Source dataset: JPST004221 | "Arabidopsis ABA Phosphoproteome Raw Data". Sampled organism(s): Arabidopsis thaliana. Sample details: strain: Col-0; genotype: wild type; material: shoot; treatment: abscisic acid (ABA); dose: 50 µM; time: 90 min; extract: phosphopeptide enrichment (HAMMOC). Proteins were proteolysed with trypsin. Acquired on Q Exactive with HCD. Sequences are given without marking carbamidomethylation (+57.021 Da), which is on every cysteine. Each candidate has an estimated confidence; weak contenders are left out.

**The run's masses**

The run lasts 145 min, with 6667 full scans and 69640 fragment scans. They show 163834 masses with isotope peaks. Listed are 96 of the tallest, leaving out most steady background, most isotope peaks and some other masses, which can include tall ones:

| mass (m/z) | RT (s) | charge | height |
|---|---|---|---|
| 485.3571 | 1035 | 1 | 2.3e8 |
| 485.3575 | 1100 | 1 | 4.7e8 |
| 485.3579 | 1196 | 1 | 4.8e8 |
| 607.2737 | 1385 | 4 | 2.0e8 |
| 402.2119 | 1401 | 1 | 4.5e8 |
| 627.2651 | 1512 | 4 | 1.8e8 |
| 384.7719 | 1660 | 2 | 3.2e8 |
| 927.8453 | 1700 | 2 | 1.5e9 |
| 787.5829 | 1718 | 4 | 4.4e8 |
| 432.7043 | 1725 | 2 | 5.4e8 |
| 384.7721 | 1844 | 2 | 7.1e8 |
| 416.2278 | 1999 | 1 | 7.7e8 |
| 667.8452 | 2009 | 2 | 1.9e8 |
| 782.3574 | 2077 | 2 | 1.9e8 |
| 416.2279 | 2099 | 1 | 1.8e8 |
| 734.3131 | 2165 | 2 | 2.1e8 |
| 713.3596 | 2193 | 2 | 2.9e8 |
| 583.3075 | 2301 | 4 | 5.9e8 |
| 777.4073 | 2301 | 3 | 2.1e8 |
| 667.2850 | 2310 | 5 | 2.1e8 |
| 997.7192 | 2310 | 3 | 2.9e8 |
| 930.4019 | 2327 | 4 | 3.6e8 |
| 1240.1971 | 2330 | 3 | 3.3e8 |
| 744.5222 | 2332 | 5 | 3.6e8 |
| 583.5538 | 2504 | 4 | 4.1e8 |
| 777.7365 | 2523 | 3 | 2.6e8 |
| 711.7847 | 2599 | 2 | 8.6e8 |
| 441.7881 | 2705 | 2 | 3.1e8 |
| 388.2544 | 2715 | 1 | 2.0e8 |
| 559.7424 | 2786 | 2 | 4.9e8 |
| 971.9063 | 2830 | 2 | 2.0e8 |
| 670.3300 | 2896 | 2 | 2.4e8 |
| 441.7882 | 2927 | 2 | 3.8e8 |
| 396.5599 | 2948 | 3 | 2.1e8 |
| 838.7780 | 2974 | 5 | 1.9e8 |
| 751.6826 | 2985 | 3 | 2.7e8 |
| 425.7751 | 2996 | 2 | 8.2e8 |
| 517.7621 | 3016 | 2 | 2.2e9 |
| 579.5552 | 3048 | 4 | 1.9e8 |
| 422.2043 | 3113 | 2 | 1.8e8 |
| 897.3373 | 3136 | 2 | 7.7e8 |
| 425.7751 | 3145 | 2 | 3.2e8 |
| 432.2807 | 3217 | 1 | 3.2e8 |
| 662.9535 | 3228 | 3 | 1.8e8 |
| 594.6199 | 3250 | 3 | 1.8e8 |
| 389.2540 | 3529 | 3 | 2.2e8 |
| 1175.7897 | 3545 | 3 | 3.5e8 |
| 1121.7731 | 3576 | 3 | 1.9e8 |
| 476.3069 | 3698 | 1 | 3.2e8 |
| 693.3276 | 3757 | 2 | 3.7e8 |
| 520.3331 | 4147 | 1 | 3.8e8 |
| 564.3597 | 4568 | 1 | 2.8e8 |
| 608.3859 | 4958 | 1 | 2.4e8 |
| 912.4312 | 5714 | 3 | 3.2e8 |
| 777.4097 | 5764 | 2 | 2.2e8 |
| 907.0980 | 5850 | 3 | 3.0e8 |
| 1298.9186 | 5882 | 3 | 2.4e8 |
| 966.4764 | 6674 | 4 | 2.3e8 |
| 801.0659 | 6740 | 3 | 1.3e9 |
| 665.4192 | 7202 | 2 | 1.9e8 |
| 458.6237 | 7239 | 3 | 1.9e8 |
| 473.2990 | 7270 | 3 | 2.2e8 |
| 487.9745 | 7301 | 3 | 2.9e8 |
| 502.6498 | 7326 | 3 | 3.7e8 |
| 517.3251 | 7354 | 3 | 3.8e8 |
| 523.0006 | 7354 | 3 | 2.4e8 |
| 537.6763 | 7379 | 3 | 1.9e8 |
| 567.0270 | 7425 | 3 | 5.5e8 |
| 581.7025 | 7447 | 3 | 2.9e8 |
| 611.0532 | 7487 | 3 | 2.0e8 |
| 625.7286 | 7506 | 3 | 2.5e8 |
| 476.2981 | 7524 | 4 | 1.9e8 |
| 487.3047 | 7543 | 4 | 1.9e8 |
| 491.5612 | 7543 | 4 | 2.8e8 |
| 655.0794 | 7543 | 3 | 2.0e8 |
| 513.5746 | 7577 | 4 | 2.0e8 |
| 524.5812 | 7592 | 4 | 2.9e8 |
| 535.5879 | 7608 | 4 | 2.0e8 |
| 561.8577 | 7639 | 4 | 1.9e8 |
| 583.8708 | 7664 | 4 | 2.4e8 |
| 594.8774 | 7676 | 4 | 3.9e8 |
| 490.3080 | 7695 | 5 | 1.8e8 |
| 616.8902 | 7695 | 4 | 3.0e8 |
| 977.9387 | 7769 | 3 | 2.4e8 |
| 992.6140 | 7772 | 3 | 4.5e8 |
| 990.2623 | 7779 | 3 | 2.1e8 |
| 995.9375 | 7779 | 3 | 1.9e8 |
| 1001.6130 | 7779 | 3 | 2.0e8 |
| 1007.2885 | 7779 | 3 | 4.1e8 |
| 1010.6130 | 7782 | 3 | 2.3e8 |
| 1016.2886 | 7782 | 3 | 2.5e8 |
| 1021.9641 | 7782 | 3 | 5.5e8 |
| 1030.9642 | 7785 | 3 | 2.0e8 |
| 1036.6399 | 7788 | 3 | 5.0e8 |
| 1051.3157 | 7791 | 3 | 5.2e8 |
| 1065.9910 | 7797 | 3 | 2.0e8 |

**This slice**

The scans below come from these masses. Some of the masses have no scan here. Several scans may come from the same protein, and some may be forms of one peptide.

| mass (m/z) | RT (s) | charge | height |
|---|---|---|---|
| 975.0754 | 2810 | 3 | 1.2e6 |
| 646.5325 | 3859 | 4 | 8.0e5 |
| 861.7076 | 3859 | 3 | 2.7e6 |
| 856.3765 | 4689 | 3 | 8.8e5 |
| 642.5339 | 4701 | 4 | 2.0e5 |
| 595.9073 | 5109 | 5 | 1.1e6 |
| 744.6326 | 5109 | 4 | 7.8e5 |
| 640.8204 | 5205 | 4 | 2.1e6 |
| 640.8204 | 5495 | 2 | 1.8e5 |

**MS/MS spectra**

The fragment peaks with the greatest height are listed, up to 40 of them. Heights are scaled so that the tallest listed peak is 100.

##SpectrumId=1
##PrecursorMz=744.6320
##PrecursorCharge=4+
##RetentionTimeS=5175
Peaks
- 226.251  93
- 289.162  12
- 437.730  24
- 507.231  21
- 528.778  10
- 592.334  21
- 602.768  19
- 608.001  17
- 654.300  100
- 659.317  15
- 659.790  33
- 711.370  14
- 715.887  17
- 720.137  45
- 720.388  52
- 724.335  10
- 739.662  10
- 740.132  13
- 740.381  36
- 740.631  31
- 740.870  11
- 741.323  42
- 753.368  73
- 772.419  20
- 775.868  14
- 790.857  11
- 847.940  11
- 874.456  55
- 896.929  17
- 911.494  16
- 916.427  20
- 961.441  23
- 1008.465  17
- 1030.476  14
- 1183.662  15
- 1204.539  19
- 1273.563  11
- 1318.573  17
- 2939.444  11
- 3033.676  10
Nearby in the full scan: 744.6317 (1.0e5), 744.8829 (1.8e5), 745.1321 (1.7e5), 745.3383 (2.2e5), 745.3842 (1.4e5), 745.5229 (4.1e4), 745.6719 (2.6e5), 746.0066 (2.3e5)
Proposed peptides:
1) LSSKLS(+79.97)GYHTPVEAIEPVIPHHELGGK | 0.20
2) LS(+79.97)SKLSGYHTPVEAIEPVIPHHELGGK | 0.20
3) LSS(+79.97)KLSGYHTPVEAIEPVIPHHELGGK | 0.15
Peak annotations (first sequence): y_8 at 874.456 | prec-H3PO4++++ iso1 at 720.388 | prec-H3PO4++++ at 720.137 | prec-NH3++++ at 740.381 | prec-NH3++++ iso1 at 740.631 | y_8++ at 437.730 | y_11++ at 592.334 | b_8 at 916.427 | y_17+++ at 608.001 | b_16++ at 896.929 | y_17++ at 911.494 | y_11 at 1183.662 | b_14++ at 775.868 | prec-H2O++++ at 740.132 | b_16-H3PO4++ at 847.940 | b_10-H3PO4++ at 528.778

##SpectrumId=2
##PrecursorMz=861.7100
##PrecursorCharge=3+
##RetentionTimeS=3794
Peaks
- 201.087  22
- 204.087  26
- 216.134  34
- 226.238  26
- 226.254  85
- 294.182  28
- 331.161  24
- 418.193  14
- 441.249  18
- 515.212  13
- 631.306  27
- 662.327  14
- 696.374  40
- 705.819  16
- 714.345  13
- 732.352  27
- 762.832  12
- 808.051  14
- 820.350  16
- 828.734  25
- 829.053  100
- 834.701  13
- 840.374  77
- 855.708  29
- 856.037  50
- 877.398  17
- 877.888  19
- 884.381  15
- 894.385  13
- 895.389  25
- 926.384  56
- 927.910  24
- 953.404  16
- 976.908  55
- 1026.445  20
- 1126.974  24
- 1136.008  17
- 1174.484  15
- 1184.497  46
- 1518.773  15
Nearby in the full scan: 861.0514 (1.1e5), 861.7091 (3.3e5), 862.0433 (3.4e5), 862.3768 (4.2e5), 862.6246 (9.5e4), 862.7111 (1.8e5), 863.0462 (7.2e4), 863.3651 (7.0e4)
Proposed peptides:
1) SKDSNVTPDDDVSGM(+15.99)RS(+79.97)PSAFFK | 0.85
2) SKDSNVTPDDDVS(+79.97)GM(+15.99)RSPSAFFK | 0.10
Peak annotations (first sequence): prec-H3PO4+++ at 829.053 | prec-CH4SO+++ at 840.374 | y_16++ at 926.384 | y_17++ at 976.908 | prec-NH3+++ at 856.037 | y_21++ at 1184.497 | y_6 at 696.374 | b_2 at 216.134 | prec-H2O+++ at 855.708 | y_2 at 294.182 | b_6 at 631.306 | b_7 at 732.352 | b_17-H3PO4++ at 895.389 | y_17-H3PO4++ at 927.910 | b_3 at 331.161 | y_20++ at 1126.974 | b_4-NH3++ at 201.087 | y_18++ at 1026.445 | y_3 at 441.249 | y_16-H3PO4++ at 877.398 | y_14++ at 820.350 | b_11 at 1174.484 | b_4 at 418.193 | b_7-H2O at 714.345 | y_16-CH4SO++ at 894.385 | b_5-NH3 at 515.212 | y_13++ at 762.832

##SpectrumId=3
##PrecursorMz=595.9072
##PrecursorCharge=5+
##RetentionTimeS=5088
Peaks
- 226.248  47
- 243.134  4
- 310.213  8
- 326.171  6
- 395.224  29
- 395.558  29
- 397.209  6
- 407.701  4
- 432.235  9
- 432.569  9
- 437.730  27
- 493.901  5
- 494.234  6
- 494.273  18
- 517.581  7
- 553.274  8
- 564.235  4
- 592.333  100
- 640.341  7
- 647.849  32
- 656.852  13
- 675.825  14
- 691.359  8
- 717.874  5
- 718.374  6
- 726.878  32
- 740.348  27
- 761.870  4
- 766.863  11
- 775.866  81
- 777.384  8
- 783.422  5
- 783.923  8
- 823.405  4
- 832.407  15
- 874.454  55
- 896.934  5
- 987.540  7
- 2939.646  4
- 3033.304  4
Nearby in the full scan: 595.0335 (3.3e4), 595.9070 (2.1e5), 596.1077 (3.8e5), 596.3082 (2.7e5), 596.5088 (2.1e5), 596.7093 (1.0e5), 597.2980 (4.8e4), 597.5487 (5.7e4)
Proposed peptides:
1) LSSKLSGYHT(+79.97)PVEAIEPVIPHHELGGK | 0.30
2) LSSKLS(+79.97)GYHTPVEAIEPVIPHHELGGK | 0.20
3) LS(+79.97)SKLSGYHTPVEAIEPVIPHHELGGK | 0.20
4) LSS(+79.97)KLSGYHTPVEAIEPVIPHHELGGK | 0.15
Peak annotations (first sequence): y_11++ at 592.333 | b_14++ at 775.866 | y_8 at 874.454 | b_14-H3PO4++ at 726.878 | y_12-H2O++ at 647.849 | y_11+++ iso1 at 395.558 | y_11+++ at 395.224 | b_13++ at 740.348 | y_8++ at 437.730 | y_9++ at 494.273 | b_15++ at 832.407 | b_12++ at 675.825 | y_12++ at 656.852 | b_14-H2O++ at 766.863 | b_13-H3PO4++ at 691.359 | b_15-H3PO4++ iso1 at 783.923 | int PVI at 310.213 | b_14+++ at 517.581 | y_6 at 640.341 | y_9 at 987.540 | b_13+++ iso1 at 494.234 | int PVEA at 397.209 | int PVE at 326.171 | b_13+++ at 493.901 | b_15-H3PO4++ at 783.422 | b_16++ at 896.934 | int IE at 243.134 | b_15-H2O++ at 823.405

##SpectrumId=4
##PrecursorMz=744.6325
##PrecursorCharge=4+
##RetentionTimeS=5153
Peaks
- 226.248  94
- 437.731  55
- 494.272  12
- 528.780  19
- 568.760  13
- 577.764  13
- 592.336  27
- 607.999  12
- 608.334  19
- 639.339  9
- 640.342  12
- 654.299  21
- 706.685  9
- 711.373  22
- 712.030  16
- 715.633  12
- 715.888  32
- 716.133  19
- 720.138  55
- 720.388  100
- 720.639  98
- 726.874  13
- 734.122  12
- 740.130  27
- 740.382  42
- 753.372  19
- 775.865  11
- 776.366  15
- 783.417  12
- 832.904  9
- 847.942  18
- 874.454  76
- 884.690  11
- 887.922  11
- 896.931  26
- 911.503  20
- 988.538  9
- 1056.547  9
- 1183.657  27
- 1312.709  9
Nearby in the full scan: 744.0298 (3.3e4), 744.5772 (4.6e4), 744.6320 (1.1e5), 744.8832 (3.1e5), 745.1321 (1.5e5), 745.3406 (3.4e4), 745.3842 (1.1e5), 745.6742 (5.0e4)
Proposed peptides:
1) LSSKLS(+79.97)GYHTPVEAIEPVIPHHELGGK | 0.30
2) LS(+79.97)SKLSGYHTPVEAIEPVIPHHELGGK | 0.25
3) LSS(+79.97)KLSGYHTPVEAIEPVIPHHELGGK | 0.25
4) LSSKLSGYHT(+79.97)PVEAIEPVIPHHELGGK | 0.10
Peak annotations (first sequence): prec-H3PO4++++ iso1 at 720.388 | prec-H3PO4++++ iso2 at 720.639 | y_8 at 874.454 | prec-H3PO4++++ at 720.138 | y_8++ at 437.731 | prec-NH3++++ at 740.382 | y_11 at 1183.657 | prec-H2O++++ at 740.130 | y_11++ at 592.336 | b_16++ at 896.931 | y_17++ at 911.503 | y_17+++ iso1 at 608.334 | b_10-H3PO4++ at 528.780 | b_16-H3PO4++ at 847.942 | b_14++ iso1 at 776.366 | b_10-H2O++ at 568.760 | b_14-H3PO4++ at 726.874 | b_10++ at 577.764 | y_17+++ at 607.999 | y_9++ at 494.272 | b_15-H3PO4++ at 783.417 | y_6 at 640.342 | b_14++ at 775.865 | b_16-H2O++ at 887.922 | b_10-H3PO4 at 1056.547 | y_12 at 1312.709 | int PVEAIE at 639.339

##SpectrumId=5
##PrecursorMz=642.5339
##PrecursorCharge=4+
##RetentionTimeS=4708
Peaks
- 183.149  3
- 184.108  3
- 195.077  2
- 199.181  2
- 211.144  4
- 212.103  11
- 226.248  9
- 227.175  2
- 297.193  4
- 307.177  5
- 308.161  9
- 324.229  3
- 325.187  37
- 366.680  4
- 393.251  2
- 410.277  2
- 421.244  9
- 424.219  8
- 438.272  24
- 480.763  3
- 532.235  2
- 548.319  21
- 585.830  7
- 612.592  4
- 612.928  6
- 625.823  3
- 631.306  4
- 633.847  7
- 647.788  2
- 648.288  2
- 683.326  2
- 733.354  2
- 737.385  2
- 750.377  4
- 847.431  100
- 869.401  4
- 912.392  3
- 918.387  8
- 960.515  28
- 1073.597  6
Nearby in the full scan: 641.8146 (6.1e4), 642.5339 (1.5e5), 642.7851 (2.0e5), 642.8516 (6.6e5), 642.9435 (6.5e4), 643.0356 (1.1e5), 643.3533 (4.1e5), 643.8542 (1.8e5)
Proposed peptides:
1) SKDSNVTPDDDVSGMRS(+79.97)PSAFFK | 0.40
2) SKDSNVTPDDDVSGMRSPS(+79.97)AFFK | 0.10
3) SKDSNVTPDDDVS(+79.97)GMRSPSAFFK | 0.10
Peak annotations (first sequence): y_3-NH3 at 424.219 | y_16++ at 918.387 | y_16+++ iso1 at 612.928 | b_6 at 631.306 | y_16+++ at 612.592 | b_7++ at 366.680 | y_16-H3PO4++ at 869.401 | y_11++ iso1 at 648.288 | b_5 at 532.235 | y_11++ at 647.788
Probable co-eluting peptide: NPILPSDPYLR (2+), giving b_2 at 212.103 | b_3 at 325.187 | b_4 at 438.272 | y_4 at 548.319 | b_7 at 737.385 | y_6 at 750.377 | y_7 at 847.431 | y_8 at 960.515 | y_9 at 1073.597

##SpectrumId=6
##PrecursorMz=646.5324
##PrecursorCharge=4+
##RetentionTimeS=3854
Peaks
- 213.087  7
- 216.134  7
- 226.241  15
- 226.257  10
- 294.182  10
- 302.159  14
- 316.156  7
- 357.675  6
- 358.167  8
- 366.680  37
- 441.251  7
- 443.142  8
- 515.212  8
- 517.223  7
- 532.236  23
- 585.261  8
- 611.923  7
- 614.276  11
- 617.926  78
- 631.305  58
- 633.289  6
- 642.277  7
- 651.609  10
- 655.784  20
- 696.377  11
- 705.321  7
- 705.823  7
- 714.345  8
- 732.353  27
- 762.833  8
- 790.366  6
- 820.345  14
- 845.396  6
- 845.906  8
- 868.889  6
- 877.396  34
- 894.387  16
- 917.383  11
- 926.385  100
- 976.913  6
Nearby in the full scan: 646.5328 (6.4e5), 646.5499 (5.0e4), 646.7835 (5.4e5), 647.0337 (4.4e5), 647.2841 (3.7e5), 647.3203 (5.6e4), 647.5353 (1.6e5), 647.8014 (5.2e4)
The same neutral mass as scan 2, at another charge. The peaks in common include scan 2's b_7, y_2, y_3, y_6, y_13++, y_14++, y_16++ and y_17++.
Proposed peptides:
1) SKDSNVTPDDDVSGM(+15.99)RS(+79.97)PSAFFK | 0.75
2) SKDSNVTPDDDVS(+79.97)GM(+15.99)RSPSAFFK | 0.15
Peak annotations (first sequence): y_16++ at 926.385 | y_16+++ at 617.926 | b_6 at 631.305 | b_7++ at 366.680 | y_16-H3PO4++ at 877.396 | b_7 at 732.353 | b_5 at 532.236 | y_11++ at 655.784 | y_16-CH4SO++ at 894.387 | y_14++ at 820.345 | b_6-NH3 at 614.276 | y_6 at 696.377 | y_16-H2O++ at 917.383 | y_2 at 294.182 | y_17+++ at 651.609 | b_7-NH3++ at 358.167 | y_13++ at 762.833 | int PDDD at 443.142 | b_5-NH3 at 515.212 | b_7-H2O at 714.345 | b_6++ at 316.156 | b_2 at 216.134 | y_3 at 441.251 | y_12++ iso1 at 705.823 | prec-NH3++++ at 642.277 | y_12++ at 705.321 | int PD at 213.087 | b_7-H2O++ at 357.675 | y_17++ at 976.913

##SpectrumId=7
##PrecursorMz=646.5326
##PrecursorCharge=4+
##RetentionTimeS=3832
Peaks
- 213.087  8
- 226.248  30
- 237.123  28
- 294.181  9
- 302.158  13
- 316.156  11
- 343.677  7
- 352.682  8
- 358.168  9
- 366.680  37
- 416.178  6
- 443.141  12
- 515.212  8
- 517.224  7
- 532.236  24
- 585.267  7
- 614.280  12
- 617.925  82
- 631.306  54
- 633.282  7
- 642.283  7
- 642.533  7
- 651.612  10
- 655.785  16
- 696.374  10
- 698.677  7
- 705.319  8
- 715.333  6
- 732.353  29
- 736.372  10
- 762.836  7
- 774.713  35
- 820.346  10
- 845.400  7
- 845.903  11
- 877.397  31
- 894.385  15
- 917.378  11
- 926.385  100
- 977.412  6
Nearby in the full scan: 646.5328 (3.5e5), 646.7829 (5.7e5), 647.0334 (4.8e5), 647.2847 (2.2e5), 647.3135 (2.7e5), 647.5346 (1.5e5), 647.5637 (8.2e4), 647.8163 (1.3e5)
Same neutral mass as scan 2, in a different charge state. The peaks in common include that scan's b_6, b_7, y_2, y_6, y_13++, y_14++ and y_16++.
Proposed peptides:
1) SKDSNVTPDDDVSGM(+15.99)RS(+79.97)PSAFFK | 0.70
2) SKDSNVTPDDDVS(+79.97)GM(+15.99)RSPSAFFK | 0.15
Peak annotations (first sequence): y_16++ at 926.385 | y_16+++ at 617.925 | b_6 at 631.306 | b_7++ at 366.680 | y_16-H3PO4++ at 877.397 | b_7 at 732.353 | b_5 at 532.236 | y_11++ at 655.785 | y_16-CH4SO++ at 894.385 | b_6-NH3 at 614.280 | int PDDD at 443.141 | y_16-H2O++ at 917.378 | b_6++ at 316.156 | y_6 at 696.374 | y_17+++ at 651.612 | y_14++ at 820.346 | y_2 at 294.181 | b_7-NH3++ at 358.168 | int PD at 213.087 | b_5-NH3 at 515.212 | y_12++ at 705.319 | y_13++ at 762.836 | int DSNV at 416.178 | b_7-NH3 at 715.333

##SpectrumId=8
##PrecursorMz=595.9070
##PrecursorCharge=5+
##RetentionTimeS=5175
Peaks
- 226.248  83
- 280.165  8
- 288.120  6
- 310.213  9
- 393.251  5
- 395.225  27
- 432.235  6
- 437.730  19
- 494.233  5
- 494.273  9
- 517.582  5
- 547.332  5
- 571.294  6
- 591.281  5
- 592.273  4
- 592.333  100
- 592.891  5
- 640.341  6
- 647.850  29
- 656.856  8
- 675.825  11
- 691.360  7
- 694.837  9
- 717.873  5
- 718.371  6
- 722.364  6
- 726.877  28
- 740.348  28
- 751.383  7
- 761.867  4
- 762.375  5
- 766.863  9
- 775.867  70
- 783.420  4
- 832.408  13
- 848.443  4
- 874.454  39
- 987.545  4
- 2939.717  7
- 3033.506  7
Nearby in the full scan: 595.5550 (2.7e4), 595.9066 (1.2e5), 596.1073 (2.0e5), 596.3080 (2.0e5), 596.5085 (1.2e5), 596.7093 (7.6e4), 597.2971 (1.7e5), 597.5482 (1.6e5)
Proposed peptides:
1) LS(+79.97)SKLSGYHTPVEAIEPVIPHHELGGK | 0.25
2) LSS(+79.97)KLSGYHTPVEAIEPVIPHHELGGK | 0.25
3) LSSKLSGYHT(+79.97)PVEAIEPVIPHHELGGK | 0.25
4) LSSKLS(+79.97)GYHTPVEAIEPVIPHHELGGK | 0.15
Peak annotations (first sequence): y_11++ at 592.333 | b_14++ at 775.867 | y_8 at 874.454 | y_12-H2O++ at 647.850 | b_14-H3PO4++ at 726.877 | b_13++ at 740.348 | y_11+++ at 395.225 | y_8++ at 437.730 | b_15++ at 832.408 | b_12++ at 675.825 | y_9++ at 494.273 | int PVI at 310.213 | b_14-H2O++ at 766.863 | y_12++ at 656.856 | b_13-H3PO4++ at 691.360 | y_6 at 640.341 | b_14+++ at 517.582 | b_15-H3PO4++ at 783.420 | b_5-NH3 at 592.273 | y_9 at 987.545

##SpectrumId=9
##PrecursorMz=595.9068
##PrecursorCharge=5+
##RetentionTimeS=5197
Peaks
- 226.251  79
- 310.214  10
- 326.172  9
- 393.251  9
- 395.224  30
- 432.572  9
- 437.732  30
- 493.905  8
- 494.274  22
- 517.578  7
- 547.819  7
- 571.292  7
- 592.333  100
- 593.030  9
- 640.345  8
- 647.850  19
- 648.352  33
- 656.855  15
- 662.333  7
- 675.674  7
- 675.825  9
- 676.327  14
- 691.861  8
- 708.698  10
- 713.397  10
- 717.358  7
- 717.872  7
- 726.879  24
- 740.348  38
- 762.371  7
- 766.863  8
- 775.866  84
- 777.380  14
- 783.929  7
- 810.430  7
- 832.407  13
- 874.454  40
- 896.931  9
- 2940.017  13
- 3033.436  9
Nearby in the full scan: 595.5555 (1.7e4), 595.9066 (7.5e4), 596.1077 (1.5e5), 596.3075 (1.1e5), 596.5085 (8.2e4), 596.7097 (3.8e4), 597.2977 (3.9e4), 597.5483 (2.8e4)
Proposed peptides:
1) LSSKLSGYHT(+79.97)PVEAIEPVIPHHELGGK | 0.30
2) LSSKLS(+79.97)GYHTPVEAIEPVIPHHELGGK | 0.20
3) LS(+79.97)SKLSGYHTPVEAIEPVIPHHELGGK | 0.15
4) LSS(+79.97)KLSGYHTPVEAIEPVIPHHELGGK | 0.15
Peak annotations (first sequence): y_11++ at 592.333 | b_14++ at 775.866 | y_8 at 874.454 | b_13++ at 740.348 | y_11+++ at 395.224 | y_8++ at 437.732 | b_14-H3PO4++ at 726.879 | y_9++ at 494.274 | y_12-H2O++ at 647.850 | y_12++ at 656.855 | b_12++ iso1 at 676.327 | b_15++ at 832.407 | int PVI at 310.214 | y_13++ at 713.397 | int PVE at 326.172 | b_16++ at 896.931 | b_12++ at 675.825 | y_6 at 640.345 | b_13+++ at 493.905 | b_14-H2O++ at 766.863 | b_14+++ at 517.578

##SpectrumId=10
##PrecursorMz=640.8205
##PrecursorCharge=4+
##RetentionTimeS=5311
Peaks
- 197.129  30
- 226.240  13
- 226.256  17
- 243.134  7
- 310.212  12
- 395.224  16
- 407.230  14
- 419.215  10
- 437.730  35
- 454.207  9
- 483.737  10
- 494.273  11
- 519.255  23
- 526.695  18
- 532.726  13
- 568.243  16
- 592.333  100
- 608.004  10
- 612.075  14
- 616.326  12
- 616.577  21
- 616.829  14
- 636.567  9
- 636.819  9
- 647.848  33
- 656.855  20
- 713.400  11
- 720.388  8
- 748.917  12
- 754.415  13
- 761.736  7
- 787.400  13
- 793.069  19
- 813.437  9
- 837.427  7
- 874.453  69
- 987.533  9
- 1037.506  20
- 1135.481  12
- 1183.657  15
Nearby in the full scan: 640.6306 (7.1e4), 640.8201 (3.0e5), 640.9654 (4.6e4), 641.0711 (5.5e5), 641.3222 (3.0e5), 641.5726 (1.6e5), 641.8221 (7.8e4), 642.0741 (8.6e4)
Proposed peptides:
1) LSGYHT(+79.97)PVEAIEPVIPHHELGGK | 0.65
2) LS(+79.97)GYHTPVEAIEPVIPHHELGGK | 0.25
Peak annotations (first sequence): y_11++ at 592.333 | y_8 at 874.453 | y_8++ at 437.730 | y_12-H2O++ at 647.848 | int PV at 197.129 | b_10-H3PO4++ at 519.255 | prec-H3PO4++++ iso1 at 616.577 | b_10-H3PO4 at 1037.506 | y_12++ at 656.855 | b_10++ at 568.243 | y_11+++ at 395.224 | y_11 at 1183.657 | prec-H3PO4++++ iso2 at 616.829 | b_9++ at 532.726 | prec-H3PO4++++ at 616.326 | int PVI at 310.212 | y_14++ at 748.917 | b_10 at 1135.481 | y_9++ at 494.273 | y_13++ at 713.400 | b_9-H3PO4++ at 483.737 | y_17+++ at 608.004 | b_8-H3PO4++ at 419.215 | y_9 at 987.533 | prec-NH3++++ at 636.567 | y_15++ at 813.437 | prec-NH3++++ iso1 at 636.819 | int IE at 243.134 | b_8-H3PO4 at 837.427

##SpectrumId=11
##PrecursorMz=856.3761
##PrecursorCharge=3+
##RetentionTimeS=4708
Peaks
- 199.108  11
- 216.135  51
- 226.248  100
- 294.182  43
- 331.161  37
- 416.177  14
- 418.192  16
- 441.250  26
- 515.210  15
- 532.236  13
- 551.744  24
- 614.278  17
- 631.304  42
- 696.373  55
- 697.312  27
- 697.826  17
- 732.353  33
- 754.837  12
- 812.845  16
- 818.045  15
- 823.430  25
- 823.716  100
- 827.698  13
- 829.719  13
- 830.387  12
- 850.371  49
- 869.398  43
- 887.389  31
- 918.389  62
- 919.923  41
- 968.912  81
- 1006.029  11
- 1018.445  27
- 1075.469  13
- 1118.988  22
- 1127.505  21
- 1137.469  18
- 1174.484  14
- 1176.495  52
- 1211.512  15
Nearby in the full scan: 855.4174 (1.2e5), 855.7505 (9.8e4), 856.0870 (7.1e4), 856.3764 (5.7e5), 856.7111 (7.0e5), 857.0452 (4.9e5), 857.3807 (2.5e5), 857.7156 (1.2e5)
Relative to scan 2, the neutral mass is about 16.00 Da lighter. The peaks in common include scan 2's b_3, b_4, b_6, b_7, b_11, y_2, y_3 and y_6. Shifted by that mass, divided by the ion's charge: that scan's y_13++ to 754.837, y_16++ to 918.389, y_17++ to 968.912, y_18++ to 1018.445, y_20++ to 1118.988.
Proposed peptides:
1) SKDSNVTPDDDVSGMRS(+79.97)PSAFFK | 0.80
2) SKDSNVTPDDDVS(+79.97)GMRSPSAFFK | 0.15
Peak annotations (first sequence): prec-H3PO4+++ at 823.716 | y_17++ at 968.912 | y_16++ at 918.389 | y_6 at 696.373 | y_21++ at 1176.495 | b_2 at 216.135 | prec-H2O+++ at 850.371 | y_16-H3PO4++ at 869.398 | y_2 at 294.182 | b_6 at 631.304 | y_17-H3PO4++ at 919.923 | b_3 at 331.161 | b_7 at 732.353 | b_17-H3PO4++ at 887.389 | y_18++ at 1018.445 | y_3 at 441.250 | y_20++ at 1118.988 | y_21-H3PO4++ at 1127.505 | b_21++ at 1137.469 | b_6-NH3 at 614.278 | b_4 at 418.192 | b_5-NH3 at 515.210 | b_11 at 1174.484 | int DSNV at 416.177 | b_5 at 532.236 | y_19++ at 1075.469 | y_13++ at 754.837 | b_2-NH3 at 199.108

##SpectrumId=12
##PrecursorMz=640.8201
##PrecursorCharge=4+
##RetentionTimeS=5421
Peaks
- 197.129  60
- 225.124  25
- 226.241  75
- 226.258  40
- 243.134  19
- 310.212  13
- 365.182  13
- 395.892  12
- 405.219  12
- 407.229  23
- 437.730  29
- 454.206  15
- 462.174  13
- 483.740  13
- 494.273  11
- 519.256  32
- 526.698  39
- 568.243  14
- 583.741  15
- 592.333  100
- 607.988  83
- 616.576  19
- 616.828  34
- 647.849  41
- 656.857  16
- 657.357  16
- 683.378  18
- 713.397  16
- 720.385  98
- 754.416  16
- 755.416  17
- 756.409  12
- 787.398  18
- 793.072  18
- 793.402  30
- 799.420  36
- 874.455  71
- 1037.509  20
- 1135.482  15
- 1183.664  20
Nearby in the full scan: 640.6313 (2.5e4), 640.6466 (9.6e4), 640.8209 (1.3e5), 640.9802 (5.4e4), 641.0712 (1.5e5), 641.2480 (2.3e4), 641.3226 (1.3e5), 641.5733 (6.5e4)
Proposed peptides:
1) LSGYHT(+79.97)PVEAIEPVIPHHELGGK | 0.65
2) LS(+79.97)GYHTPVEAIEPVIPHHELGGK | 0.20
Peak annotations (first sequence): y_11++ at 592.333 | y_8 at 874.455 | int PV at 197.129 | y_12-H2O++ at 647.849 | b_10-H3PO4++ at 519.256 | y_8++ at 437.730 | int IE-H2O at 225.124 | b_10-H3PO4 at 1037.509 | y_11 at 1183.664 | int IE at 243.134 | y_13++ at 713.397 | y_12++ iso1 at 657.357 | y_12++ at 656.857 | b_10 at 1135.482 | b_10++ at 568.243 | b_9-H3PO4++ at 483.740 | int PVI at 310.212 | y_9++ at 494.273

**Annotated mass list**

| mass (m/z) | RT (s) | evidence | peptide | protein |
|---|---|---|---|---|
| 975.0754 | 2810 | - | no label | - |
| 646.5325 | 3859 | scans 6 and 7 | SKDSNVTPDDDVSGM(+15.99)RS(+79.97)PSAFFK (site uncertain) | VCS |
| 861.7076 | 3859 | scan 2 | SKDSNVTPDDDVSGM(+15.99)RS(+79.97)PSAFFK (site uncertain) | VCS |
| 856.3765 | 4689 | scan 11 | SKDSNVTPDDDVSGMRS(+79.97)PSAFFK (site uncertain) | VCS |
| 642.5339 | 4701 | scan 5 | SKDSNVTPDDDVSGMRS(+79.97)PSAFFK (only a guess) | VCS, if the peptide is right |
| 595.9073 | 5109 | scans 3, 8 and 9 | LSSKLSGYHT(+79.97)PVEAIEPVIPHHELGGK (site uncertain) | VCS |
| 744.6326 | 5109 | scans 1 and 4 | LSSKLS(+79.97)GYHTPVEAIEPVIPHHELGGK (site uncertain) | VCS |
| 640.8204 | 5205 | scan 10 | LSGYHT(+79.97)PVEAIEPVIPHHELGGK (site uncertain) | VCS |
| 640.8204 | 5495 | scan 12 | LSGYHT(+79.97)PVEAIEPVIPHHELGGK (site uncertain) | VCS |

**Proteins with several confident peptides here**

- Scans 2, 3, 4, 6, 7, 8, 10, 11 and 12: 3 peptides of Enhancer of mRNA-decapping protein 4 (VCS, Q9LTT8). These scans cover residues 663-689 and 720-742 of its 1344 residues. Scans 1, 5 and 9 may belong here too.